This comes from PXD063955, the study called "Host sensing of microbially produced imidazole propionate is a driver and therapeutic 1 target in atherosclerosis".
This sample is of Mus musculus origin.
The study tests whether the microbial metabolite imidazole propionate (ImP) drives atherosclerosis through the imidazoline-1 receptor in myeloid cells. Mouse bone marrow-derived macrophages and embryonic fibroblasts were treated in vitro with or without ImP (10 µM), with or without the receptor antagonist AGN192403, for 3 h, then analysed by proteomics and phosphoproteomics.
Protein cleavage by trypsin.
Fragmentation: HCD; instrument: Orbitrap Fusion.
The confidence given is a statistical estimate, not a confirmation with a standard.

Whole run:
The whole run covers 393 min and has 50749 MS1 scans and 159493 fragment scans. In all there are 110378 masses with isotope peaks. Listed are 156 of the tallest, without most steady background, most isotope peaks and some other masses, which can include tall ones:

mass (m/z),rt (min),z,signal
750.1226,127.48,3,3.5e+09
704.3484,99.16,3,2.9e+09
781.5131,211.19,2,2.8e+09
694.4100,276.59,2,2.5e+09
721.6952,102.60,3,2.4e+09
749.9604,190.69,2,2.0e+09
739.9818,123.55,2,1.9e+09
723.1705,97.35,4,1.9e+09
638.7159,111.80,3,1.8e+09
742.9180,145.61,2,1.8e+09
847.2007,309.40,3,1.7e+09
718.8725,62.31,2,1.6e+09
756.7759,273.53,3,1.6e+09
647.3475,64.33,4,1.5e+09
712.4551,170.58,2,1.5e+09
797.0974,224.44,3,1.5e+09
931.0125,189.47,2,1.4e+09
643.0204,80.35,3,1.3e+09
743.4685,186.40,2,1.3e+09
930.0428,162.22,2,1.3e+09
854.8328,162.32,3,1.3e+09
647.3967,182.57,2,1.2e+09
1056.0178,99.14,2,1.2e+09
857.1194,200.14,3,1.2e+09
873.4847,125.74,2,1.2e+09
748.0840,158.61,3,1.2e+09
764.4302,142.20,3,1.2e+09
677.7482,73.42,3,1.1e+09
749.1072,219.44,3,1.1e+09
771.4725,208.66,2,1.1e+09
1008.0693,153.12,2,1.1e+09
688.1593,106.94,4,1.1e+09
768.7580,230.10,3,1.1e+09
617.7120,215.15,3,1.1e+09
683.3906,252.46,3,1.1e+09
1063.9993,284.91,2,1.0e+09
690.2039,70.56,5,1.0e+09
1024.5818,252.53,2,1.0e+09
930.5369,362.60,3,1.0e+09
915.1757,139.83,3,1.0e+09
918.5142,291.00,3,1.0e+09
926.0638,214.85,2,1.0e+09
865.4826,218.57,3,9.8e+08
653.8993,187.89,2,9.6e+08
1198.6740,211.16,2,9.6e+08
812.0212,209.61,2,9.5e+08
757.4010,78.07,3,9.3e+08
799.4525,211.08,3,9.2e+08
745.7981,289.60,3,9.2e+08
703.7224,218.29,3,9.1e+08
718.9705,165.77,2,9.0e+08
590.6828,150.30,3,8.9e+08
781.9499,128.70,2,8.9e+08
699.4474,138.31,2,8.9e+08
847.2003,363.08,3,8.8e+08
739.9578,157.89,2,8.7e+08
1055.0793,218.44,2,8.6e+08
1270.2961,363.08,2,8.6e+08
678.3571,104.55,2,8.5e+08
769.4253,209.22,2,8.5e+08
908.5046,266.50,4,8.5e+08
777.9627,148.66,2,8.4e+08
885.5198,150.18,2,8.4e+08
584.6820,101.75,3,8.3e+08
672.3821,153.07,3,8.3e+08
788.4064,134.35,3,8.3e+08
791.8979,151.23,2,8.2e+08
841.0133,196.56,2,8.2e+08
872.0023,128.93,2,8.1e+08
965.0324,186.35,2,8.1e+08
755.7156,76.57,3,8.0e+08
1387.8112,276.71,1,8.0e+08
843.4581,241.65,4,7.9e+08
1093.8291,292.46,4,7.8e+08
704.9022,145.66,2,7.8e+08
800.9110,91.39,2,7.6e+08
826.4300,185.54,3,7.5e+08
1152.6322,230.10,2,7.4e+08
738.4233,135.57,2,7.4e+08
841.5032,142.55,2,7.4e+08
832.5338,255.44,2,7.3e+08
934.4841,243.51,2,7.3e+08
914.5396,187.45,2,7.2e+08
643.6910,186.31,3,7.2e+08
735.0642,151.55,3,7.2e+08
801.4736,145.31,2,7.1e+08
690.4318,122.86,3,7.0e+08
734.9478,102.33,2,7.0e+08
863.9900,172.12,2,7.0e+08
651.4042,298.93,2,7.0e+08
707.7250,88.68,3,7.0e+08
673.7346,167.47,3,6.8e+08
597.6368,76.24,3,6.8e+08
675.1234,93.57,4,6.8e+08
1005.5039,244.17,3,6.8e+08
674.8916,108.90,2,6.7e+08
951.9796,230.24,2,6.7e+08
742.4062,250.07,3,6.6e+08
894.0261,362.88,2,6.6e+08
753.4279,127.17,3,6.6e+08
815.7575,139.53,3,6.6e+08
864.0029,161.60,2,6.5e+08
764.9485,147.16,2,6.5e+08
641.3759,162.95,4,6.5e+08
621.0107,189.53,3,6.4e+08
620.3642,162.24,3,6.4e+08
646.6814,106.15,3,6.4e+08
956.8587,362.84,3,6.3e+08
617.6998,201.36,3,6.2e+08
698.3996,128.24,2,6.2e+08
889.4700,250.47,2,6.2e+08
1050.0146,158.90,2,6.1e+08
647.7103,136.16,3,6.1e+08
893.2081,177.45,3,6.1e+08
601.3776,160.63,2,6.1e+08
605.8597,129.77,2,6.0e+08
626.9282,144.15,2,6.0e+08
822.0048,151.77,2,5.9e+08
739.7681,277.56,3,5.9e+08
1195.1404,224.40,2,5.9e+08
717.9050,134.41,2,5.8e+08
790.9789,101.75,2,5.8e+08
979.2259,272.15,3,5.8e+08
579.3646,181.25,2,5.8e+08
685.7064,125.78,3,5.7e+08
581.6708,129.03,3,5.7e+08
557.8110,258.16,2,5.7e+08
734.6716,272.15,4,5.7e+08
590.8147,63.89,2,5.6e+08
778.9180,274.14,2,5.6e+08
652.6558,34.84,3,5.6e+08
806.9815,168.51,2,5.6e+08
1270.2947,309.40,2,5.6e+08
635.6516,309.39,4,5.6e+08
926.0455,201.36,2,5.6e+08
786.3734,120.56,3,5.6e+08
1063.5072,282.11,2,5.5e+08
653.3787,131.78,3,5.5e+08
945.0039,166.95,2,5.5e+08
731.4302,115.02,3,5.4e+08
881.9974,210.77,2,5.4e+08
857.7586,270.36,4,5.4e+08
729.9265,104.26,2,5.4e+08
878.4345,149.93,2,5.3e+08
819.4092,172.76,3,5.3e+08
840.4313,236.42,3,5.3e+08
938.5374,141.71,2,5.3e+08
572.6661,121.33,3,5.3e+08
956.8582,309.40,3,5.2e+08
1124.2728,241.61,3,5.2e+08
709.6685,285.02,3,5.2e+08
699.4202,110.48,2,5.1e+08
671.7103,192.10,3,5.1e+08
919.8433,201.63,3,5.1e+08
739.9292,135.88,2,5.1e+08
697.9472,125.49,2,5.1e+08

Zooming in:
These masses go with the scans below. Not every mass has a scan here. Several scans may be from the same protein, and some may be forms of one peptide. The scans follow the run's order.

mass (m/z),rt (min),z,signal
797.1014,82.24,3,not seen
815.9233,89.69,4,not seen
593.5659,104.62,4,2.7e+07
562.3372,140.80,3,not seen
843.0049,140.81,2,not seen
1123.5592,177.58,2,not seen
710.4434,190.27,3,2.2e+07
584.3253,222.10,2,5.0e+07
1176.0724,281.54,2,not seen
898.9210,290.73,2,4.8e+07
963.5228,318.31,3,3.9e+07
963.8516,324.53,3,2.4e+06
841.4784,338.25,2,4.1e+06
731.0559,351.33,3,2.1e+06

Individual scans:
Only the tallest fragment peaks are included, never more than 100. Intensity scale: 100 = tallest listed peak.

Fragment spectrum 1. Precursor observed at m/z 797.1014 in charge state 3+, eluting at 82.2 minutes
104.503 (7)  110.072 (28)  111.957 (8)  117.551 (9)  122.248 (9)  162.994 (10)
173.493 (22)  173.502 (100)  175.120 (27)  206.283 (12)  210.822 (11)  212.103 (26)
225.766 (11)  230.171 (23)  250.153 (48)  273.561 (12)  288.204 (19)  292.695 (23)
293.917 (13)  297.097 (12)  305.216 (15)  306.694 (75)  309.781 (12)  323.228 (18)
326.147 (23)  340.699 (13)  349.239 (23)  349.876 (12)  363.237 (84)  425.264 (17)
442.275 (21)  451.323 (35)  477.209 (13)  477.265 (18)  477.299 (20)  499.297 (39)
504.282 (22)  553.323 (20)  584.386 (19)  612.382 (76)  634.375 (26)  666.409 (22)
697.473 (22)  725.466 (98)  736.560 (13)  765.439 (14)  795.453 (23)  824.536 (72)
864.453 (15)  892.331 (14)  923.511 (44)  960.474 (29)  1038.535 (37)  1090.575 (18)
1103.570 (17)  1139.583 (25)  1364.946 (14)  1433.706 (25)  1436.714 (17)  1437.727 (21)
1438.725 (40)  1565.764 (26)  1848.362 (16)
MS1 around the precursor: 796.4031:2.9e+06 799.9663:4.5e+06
What it could be: {"[TMTpro]-HGLLVPNNTTDQELQHIR": "high, 99%"}
Peak labels: 725.466 = b4, 363.237 = b4(2+), 612.382 = b3, 306.694 = b3(2+), 824.536 = b5, 250.153 = b2(2+), 923.511 = y7, 499.297 = b2, 1038.535 = y8, 110.072 = imm(H), 175.120 = y1, 212.103 = internal PN, 1565.764 = y13, 1139.583 = y9, 795.453 = y6, 326.147 = internal PNN, 697.473 = a4, 666.409 = y5, 442.275 = b1, 553.323 = y4, 584.386 = a3, 288.204 = y2, 425.264 = y3, 305.216 = whole tag
Likely interfering peptide: [TMTpro]-TLDVNQDSELR, charge 2, m/z 797.43; its peaks: 504.282 = y4, 634.375 = b3, 960.474 = y8, 1090.575 = b7

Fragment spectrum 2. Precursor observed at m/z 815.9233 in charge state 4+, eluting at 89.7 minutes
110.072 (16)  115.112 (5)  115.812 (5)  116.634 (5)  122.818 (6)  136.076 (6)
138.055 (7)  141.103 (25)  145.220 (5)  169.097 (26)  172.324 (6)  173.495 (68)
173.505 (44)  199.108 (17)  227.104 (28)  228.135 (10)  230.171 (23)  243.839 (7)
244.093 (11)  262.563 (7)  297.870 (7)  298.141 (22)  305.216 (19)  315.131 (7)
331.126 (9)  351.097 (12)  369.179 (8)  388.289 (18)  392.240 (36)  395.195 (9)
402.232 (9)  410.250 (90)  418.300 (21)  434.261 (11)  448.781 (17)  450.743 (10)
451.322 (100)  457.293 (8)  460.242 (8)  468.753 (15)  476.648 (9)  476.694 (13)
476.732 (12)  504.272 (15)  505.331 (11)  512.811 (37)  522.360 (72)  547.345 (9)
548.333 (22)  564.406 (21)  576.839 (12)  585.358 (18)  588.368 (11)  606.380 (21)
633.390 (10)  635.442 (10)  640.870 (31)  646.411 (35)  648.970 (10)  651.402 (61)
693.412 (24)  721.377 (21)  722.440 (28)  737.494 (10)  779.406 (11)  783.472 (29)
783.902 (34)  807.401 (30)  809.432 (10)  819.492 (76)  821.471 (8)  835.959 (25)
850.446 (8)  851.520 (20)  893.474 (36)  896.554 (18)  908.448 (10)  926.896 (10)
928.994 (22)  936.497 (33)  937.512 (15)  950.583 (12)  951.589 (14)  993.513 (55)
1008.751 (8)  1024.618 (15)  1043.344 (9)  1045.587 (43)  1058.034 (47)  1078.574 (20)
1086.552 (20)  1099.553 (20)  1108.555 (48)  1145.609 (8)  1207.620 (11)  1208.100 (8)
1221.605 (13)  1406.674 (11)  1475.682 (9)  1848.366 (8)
What it could be: {"[TMTpro]-LSTSQDAAC[Carbamidomethyl]K[TMTpro]DAEETPEPAEAK[TMTpro]": "high, 99%"}
Peak labels: 451.322 = y1, 410.250 = y5(2+), 819.492 = y5, 522.360 = y2, 651.402 = y3, 993.513 = b13(2+), 1108.555 = b15(2+), 1058.034 = b14(2+), 1045.587 = y7, 893.474 = b11(2+), 936.497 = b6, 722.440 = y4, 227.104 = internal PE, 169.097 = internal PA, 835.959 = b10(2+), 141.103 = internal PA-CO, 693.412 = b4, 298.141 = internal EPA, 928.994 = b12(2+), 606.380 = b3, 418.300 = b1, 1078.574 = b8, 1099.553 = b15-H2O(2+), 305.216 = whole tag, 199.108 = internal TP, 1221.605 = b17(2+), 505.331 = b2, 588.368 = b3-H2O, 779.406 = internal AC[Carbamidomethyl]K[TMTpro]D, 244.093 = internal QD, 633.390 = y3-H2O, 331.126 = internal SQD, 395.195 = internal PEPA, 369.179 = internal PAEA, 821.471 = b5, 315.131 = internal QDA

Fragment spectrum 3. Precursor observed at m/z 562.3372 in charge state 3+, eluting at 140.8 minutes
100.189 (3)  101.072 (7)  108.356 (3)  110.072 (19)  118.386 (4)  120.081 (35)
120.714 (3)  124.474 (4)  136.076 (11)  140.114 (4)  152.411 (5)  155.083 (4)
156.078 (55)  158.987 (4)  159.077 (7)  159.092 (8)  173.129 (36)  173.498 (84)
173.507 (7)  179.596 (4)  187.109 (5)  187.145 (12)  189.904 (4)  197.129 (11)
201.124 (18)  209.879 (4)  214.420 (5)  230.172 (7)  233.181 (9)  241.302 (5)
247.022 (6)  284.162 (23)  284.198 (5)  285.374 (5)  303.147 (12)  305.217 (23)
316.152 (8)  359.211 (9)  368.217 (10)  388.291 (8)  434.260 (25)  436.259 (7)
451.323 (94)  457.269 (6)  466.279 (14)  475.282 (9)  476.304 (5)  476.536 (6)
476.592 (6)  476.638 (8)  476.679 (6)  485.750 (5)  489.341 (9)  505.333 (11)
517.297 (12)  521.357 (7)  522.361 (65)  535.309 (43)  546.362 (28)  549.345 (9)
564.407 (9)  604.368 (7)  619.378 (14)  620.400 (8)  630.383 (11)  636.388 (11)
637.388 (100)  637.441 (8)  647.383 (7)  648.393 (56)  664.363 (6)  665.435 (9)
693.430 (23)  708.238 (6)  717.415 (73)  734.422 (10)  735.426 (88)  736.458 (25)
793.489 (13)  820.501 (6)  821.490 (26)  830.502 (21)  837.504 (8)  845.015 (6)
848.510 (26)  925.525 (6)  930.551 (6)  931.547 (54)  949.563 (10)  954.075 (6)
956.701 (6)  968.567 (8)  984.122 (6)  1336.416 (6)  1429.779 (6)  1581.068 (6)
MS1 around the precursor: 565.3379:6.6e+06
What it could be: {"[TMTpro]-ETLSLTVDAK[TMTpro]": "high, 99%"}
Peak labels: 637.388 = y3, 451.323 = y1, 735.426 = b4, 717.415 = b4-H2O, 522.361 = y2, 648.393 = b3, 931.547 = b6-H2O, 535.309 = b2, 173.129 = internal LS-CO, 848.510 = b5, 736.458 = y4, 434.260 = b1, 305.217 = whole tag, 830.502 = b5-H2O, 201.124 = internal LS, 619.378 = y3-H2O, 517.297 = b2-H2O, 505.333 = y2-NH3, 630.383 = b3-H2O, 949.563 = b6, 620.400 = a3, 316.152 = internal TVD, 837.504 = y5

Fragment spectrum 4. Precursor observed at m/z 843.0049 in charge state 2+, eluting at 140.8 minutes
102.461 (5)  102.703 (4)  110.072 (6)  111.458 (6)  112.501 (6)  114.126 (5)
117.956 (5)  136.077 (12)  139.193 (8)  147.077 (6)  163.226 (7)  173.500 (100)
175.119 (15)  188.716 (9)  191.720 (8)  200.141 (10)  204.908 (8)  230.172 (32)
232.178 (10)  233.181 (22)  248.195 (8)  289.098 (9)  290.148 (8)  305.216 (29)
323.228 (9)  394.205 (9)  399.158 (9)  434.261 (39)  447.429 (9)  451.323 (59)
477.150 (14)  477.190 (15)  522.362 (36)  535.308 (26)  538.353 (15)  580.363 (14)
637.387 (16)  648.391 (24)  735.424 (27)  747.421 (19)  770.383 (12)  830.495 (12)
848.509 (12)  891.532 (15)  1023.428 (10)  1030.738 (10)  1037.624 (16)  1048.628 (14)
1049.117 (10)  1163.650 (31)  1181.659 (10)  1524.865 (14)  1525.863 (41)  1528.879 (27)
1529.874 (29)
Same neutral mass as scan 3, in a different charge state and at about the same time. The peaks in common include that scan's b1, b2, b3, b4, b5, y1, y2 and y3.
What it could be: {"[TMTpro]-ETLSLTVDAK[TMTpro]": "high, 99%"}
Peak labels: 451.323 = y1, 434.261 = b1, 522.362 = y2, 1163.650 = b8, 305.216 = whole tag, 735.424 = b4, 535.308 = b2, 648.391 = b3, 1037.624 = y7, 637.387 = y3, 1048.628 = b7, 848.509 = b5, 830.495 = b5-H2O

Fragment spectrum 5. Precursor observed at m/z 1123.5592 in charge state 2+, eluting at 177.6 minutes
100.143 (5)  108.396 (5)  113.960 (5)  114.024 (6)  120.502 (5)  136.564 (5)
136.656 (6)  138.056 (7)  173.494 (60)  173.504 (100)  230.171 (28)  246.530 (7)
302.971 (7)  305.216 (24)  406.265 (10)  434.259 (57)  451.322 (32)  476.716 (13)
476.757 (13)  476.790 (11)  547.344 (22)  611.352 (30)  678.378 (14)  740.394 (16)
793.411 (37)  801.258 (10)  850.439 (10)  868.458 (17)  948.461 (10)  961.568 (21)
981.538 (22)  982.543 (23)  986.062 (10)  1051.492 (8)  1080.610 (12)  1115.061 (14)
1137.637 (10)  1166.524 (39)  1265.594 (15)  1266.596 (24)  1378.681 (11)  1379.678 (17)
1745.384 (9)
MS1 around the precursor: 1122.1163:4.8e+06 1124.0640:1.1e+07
What it could be: {"[TMTpro]-ELMDEEDVLQEC[Carbamidomethyl]K[TMTpro]": "high, 99%"}
Peak labels: 434.259 = b1, 1166.524 = b7, 793.411 = b4, 451.322 = y1, 611.352 = y2, 305.216 = whole tag, 982.543 = y5 M+1, 981.538 = y5, 547.344 = b2, 868.458 = y4, 1379.678 = b9 M+1, 740.394 = y3, 1265.594 = b8, 1115.061 = precursor-NH3(2+), 678.378 = b3, 1080.610 = y6, 1378.681 = b9, 850.439 = y4-H2O, 406.265 = a1, 1051.492 = b6

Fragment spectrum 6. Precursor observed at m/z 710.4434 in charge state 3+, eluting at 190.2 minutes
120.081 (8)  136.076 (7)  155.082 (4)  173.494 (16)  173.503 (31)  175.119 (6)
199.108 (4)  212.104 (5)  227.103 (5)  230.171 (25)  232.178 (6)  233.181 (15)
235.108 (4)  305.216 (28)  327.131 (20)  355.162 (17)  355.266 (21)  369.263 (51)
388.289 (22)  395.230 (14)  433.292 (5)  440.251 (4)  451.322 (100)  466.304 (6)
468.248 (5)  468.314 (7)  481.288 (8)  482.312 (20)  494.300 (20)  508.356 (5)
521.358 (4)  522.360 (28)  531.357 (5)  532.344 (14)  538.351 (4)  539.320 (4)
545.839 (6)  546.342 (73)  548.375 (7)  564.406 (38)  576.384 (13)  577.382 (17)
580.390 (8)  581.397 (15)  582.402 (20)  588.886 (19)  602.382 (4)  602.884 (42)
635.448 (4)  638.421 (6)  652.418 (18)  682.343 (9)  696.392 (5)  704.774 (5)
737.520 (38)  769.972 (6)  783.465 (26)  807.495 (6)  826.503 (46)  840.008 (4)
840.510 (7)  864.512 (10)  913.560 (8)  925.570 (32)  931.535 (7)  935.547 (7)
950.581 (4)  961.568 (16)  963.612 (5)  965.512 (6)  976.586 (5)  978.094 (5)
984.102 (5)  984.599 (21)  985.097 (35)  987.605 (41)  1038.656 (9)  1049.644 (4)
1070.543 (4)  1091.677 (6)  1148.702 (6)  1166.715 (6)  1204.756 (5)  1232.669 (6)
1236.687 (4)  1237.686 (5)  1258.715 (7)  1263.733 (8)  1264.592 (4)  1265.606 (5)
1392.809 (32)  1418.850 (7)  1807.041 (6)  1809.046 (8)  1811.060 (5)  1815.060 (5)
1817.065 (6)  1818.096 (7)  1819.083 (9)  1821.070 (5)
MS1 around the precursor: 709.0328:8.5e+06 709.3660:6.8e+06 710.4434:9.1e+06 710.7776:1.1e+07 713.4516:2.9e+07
What it could be: {"[TMTpro]-K[TMTpro]PEQIVDFLK[TMTpro]": "high, 99%"}
Peak labels: 451.322 = y1, 546.342 = b4(2+), 369.263 = b1(2+), 826.503 = y4, 602.884 = b5(2+), 564.406 = y2, 737.520 = b1, 925.570 = y5, 1392.809 = y9, 305.216 = whole tag, 783.465 = b8(2+), 482.312 = b3(2+), 652.418 = b6(2+), 355.162 = internal PEQ, 682.343 = internal PEQIVD, 1038.656 = y6, 120.081 = imm(F), 840.510 = b9(2+) M+1, 1418.850 = b7, 1148.702 = y7-H2O, 1166.715 = y7, 1091.677 = b4, 963.612 = b3, 227.103 = internal PE, 704.774 = precursor-NH3(3+), 468.248 = internal PEQI, 1204.756 = b5, 199.108 = internal PE-CO, 840.008 = b9(2+)

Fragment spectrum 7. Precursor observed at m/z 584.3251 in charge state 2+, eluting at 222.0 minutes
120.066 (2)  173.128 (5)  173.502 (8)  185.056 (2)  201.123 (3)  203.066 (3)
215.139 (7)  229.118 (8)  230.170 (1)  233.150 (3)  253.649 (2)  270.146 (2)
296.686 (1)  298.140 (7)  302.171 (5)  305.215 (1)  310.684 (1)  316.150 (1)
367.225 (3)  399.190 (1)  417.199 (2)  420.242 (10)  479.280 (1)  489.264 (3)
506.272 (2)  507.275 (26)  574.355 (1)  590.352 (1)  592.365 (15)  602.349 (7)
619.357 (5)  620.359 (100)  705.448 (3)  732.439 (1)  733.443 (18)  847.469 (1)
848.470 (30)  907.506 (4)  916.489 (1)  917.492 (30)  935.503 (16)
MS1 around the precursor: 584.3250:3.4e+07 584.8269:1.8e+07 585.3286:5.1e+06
What it could be: {"[TMTpro]-DSLIDSLT": "high, 99%"}
Peak labels: 620.359 = b3, 848.470 = b5, 917.492 = b6-H2O, 507.275 = b2, 733.443 = b4, 935.503 = b6, 592.365 = a3, 420.242 = b1, 229.118 = internal ID, 215.139 = y2-H2O, 602.349 = b3-H2O, 298.140 = internal IDS-H2O, 302.171 = y3-H2O, 173.128 = internal SL-CO, 907.506 = a6, 233.150 = y2, 489.264 = b2-H2O, 705.448 = a4, 203.066 = internal DS, 201.123 = internal SL, 120.066 = y1, 185.056 = internal DS-H2O, 417.199 = y4-H2O, 479.280 = a2, 316.150 = internal IDS, 305.215 = whole tag

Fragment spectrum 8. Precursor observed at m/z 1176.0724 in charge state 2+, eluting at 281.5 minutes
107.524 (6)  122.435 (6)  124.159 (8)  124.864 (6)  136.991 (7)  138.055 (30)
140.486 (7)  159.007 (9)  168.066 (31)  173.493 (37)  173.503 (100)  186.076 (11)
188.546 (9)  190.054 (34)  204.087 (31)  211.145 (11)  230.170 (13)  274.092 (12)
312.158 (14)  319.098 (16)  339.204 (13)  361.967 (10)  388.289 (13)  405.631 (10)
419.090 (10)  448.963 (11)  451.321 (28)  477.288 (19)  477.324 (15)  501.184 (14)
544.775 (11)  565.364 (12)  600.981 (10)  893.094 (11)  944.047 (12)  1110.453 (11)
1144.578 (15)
What it could be: no reliable match

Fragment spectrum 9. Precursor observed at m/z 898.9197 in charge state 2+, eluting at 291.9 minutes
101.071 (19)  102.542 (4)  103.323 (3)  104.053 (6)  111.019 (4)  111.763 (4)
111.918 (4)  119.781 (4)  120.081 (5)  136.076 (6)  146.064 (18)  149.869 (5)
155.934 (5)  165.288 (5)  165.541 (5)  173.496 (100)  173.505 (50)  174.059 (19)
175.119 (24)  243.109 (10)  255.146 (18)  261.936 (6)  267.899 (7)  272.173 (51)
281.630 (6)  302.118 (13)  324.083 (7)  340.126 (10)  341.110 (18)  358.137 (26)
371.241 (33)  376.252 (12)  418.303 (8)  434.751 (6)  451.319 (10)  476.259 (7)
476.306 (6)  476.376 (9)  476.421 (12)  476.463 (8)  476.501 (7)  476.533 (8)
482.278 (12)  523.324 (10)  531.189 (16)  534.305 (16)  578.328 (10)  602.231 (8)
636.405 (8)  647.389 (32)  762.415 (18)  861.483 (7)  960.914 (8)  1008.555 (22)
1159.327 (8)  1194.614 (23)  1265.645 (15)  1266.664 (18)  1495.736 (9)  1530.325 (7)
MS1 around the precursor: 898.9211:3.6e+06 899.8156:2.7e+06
What it could be: {"[Acetyl]-MSEAAAQYNPEPPPPR": "low, 50%"}
Peak labels: 272.173 = y2, 175.119 = y1, 101.071 = imm(Q), 174.059 = b1, 255.146 = y2-NH3, 146.064 = a1, 136.076 = imm(Y), 104.053 = imm(M)

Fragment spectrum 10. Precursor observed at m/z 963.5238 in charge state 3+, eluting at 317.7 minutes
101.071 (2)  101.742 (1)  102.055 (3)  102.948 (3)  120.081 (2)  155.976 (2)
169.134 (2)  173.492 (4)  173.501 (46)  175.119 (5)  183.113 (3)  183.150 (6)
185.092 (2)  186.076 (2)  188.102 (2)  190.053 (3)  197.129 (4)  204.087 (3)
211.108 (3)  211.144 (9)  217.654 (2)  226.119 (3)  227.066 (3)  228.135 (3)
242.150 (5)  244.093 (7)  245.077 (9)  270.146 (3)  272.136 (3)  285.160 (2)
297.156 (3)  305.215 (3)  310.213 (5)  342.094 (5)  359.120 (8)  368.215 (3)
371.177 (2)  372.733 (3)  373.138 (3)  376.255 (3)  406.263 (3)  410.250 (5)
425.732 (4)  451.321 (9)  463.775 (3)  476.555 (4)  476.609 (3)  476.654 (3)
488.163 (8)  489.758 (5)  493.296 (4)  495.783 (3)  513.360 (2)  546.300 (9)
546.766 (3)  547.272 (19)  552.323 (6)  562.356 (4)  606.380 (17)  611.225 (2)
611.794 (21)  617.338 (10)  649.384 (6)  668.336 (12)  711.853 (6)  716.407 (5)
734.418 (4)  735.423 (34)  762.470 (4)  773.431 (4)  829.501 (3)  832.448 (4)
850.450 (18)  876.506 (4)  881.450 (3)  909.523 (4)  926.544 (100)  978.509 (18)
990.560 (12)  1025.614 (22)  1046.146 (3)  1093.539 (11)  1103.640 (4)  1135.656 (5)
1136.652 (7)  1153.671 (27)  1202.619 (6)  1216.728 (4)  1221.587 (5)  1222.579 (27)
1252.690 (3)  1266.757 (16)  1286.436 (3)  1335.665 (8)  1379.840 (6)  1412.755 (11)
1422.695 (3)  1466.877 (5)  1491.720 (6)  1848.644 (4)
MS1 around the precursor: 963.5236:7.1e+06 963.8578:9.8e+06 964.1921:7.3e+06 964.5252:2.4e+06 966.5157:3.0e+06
What it could be: {"[TMTpro]-TSIEDQDELSSLLQVPLVAGTVNR": "high, 99%"}
Peak labels: 926.544 = y9, 735.423 = b4, 1222.579 = b8, 1153.671 = y11, 1025.614 = y10, 850.450 = b5, 978.509 = b6, 606.380 = b3, 1266.757 = y12, 1093.539 = b7, 617.338 = y6, 245.077 = internal ED, 546.300 = y5, 211.144 = internal PL, 488.163 = internal EDQD, 359.120 = internal DQD, 1335.665 = b9, 1136.652 = y11-NH3, 244.093 = internal DQ, 183.150 = internal PL-CO, 1379.840 = y13, 1491.720 = b11-H2O, 175.119 = y1, 242.150 = internal LQ, 310.213 = internal VPL, 716.407 = y7, 1466.877 = y14, 1135.656 = y11-H2O, 909.523 = y9-NH3, 197.129 = internal VP, 493.296 = b2, 1422.695 = b10, 406.263 = b1, 305.215 = whole tag, 102.055 = imm(E), 373.138 = internal EDQ, 227.066 = internal ED-H2O, 463.775 = y9(2+), 272.136 = y2-NH3, 228.135 = internal QV, 169.134 = internal VP-CO, 101.071 = imm(Q)
Likely interfering peptide: [TMTpro]-SVASIGGNIITASPISDLNPVLMASR, charge 3, m/z 963.20; its peaks: 562.356 = b3, 649.384 = b4, 762.470 = b5, 773.431 = y7, 990.560 = b8, 1103.640 = b9, 1202.619 = y11, 1216.728 = b10, 1412.755 = y13

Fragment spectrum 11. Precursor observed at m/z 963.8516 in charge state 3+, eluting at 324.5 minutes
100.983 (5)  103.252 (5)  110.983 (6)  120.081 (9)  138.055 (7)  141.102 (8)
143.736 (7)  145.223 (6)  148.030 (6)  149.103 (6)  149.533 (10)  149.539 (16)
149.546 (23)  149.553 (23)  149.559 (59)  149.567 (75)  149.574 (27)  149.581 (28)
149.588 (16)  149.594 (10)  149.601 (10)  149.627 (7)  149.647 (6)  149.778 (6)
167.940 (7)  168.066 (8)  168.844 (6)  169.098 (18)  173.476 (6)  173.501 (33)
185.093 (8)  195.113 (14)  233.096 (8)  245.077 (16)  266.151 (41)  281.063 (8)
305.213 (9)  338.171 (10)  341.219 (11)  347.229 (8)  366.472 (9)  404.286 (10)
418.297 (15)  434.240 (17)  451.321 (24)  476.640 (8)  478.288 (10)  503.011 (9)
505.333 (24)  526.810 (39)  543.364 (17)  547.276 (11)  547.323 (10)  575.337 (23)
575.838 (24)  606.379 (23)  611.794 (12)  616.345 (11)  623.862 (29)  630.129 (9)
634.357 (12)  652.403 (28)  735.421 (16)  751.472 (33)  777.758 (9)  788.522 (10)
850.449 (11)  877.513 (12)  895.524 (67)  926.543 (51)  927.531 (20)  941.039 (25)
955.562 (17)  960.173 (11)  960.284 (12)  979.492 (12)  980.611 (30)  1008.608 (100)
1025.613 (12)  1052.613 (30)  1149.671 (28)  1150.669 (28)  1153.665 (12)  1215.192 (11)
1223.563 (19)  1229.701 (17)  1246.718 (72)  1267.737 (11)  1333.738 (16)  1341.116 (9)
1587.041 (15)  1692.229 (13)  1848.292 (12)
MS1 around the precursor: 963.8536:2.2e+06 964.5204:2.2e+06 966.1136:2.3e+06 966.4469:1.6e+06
Compared with scan 10, the neutral mass is about 0.98 Da heavier. Shared peaks include scan 10's b3, b4, b5, y9, y10 and y11. Moved by the same mass: scan 10's b6 to 979.492, b8 to 1223.563.
What it could be: {"[TMTpro]-TSIEDQ[Deamidated]DELSSLLQVPLVAGTVNR": "low, 60%"}
Peak labels: 926.543 = y9, 606.379 = b3, 1223.563 = b8, 735.421 = b4, 1153.665 = y11, 1025.613 = y10, 979.492 = b6, 850.449 = b5, 305.213 = whole tag

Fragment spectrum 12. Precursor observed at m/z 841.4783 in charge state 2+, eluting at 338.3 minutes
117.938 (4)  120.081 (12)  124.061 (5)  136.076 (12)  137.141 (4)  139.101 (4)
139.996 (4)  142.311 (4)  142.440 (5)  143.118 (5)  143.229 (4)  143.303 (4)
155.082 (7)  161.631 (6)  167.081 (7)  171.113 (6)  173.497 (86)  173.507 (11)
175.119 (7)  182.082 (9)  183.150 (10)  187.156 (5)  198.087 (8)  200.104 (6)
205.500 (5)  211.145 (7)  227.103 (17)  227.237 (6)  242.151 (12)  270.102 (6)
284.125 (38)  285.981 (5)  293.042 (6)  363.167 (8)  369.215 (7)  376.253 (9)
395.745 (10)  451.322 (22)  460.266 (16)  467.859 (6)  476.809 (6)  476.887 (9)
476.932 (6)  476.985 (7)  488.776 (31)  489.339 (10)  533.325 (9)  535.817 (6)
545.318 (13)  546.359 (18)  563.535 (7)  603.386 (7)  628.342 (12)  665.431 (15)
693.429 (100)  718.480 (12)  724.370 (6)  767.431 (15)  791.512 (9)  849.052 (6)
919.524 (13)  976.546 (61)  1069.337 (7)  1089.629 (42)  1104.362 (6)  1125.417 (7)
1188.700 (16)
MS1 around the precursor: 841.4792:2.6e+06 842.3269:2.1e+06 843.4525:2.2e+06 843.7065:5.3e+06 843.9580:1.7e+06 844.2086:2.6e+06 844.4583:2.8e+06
What it could be: no reliable match

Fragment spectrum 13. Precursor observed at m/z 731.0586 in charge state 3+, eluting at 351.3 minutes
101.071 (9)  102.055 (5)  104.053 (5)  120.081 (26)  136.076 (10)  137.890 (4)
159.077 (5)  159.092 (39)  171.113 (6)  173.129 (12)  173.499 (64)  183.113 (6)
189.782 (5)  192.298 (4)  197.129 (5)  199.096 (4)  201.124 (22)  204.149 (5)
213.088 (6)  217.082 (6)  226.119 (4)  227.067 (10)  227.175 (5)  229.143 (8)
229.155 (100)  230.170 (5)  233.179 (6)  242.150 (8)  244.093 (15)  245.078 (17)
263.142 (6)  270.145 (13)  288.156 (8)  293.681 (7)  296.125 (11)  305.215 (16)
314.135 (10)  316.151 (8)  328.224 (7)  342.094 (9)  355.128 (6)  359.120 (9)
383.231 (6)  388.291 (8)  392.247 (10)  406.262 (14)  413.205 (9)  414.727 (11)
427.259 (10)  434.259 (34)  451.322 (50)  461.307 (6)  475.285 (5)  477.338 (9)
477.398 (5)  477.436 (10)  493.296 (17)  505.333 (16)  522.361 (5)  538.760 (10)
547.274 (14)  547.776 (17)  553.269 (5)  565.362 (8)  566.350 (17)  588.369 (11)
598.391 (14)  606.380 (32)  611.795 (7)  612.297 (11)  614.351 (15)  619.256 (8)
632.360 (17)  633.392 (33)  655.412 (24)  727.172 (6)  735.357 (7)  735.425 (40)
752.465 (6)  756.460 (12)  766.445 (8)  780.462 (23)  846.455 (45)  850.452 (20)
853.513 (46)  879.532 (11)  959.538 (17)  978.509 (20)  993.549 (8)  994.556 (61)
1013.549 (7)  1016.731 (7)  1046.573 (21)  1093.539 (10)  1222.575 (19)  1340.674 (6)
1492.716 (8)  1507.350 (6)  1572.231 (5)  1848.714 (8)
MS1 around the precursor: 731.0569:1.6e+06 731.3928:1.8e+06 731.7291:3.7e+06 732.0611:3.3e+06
Against scan 10, this peptide measures about 697.40 Da lighter. The peaks in common include that scan's b1, b2, b3, b4, b5, b6, b7 and b8. Shifted by that mass: scan 10's y9 to 229.155 (y2 here), y10 to 328.224 (y3 here).
What it could be: {"[TMTpro]-TSIEDQDELSSLLQVPL": "high, 99%"}
Peak labels: 229.155 = y2, 735.425 = b4, 606.380 = b3, 978.509 = b6, 850.452 = b5, 1222.575 = b8, 493.296 = b2, 305.215 = whole tag, 406.262 = b1, 270.145 = internal LSS-H2O, 588.369 = b3-H2O, 1093.539 = b7, 359.120 = internal DQD, 101.071 = imm(Q), 1492.716 = b11-NH3, 288.156 = internal LSS, 328.224 = y3, 752.465 = y7-NH3, 475.285 = b2-H2O, 102.055 = imm(E)

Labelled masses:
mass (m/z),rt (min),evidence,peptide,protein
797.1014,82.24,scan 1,[TMTpro]-HGLLVPNNTTDQELQHIR,Eif6
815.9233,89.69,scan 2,[TMTpro]-LSTSQDAAC[Carbamidomethyl]K[TMTpro]DAEETPEPAEAK[TMTpro],Ppp6r3
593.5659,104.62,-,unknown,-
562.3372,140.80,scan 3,[TMTpro]-ETLSLTVDAK[TMTpro],Ppp6r3
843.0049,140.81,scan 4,[TMTpro]-ETLSLTVDAK[TMTpro],Ppp6r3
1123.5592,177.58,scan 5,[TMTpro]-ELMDEEDVLQEC[Carbamidomethyl]K[TMTpro],Ppp6r3
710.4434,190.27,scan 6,[TMTpro]-K[TMTpro]PEQIVDFLK[TMTpro],Ppp6r3
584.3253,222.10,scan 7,[TMTpro]-DSLIDSLT,Eif6
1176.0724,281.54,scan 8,unknown,-
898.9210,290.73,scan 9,[Acetyl]-MSEAAAQYNPEPPPPR (only a guess),"a variant or close relative of Capns1, if the peptide is right"
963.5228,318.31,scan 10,[TMTpro]-TSIEDQDELSSLLQVPLVAGTVNR,Eif6
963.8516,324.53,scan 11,[TMTpro]-TSIEDQ[Deamidated]DELSSLLQVPLVAGTVNR (uncertain),"Eif6, if the peptide is right"
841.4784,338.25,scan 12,unknown,-
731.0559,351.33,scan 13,[TMTpro]-TSIEDQDELSSLLQVPL,Eif6

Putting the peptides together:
- Scans 1, 7, 10 and 13: 4 peptides of Eukaryotic translation initiation factor 6 (Eif6, O55135). These scans cover residues 68-85, 165-188 and 238-245 of its 245 residues. Scan 11 may belong here too.
- Scans 2, 3, 4, 5 and 6: 4 peptides of Serine/threonine-protein phosphatase 6 regulatory subunit 3 (Ppp6r3, Q922D4). These scans cover residues 26-38, 135-144, 771-780 and 793-814 of its 844 residues.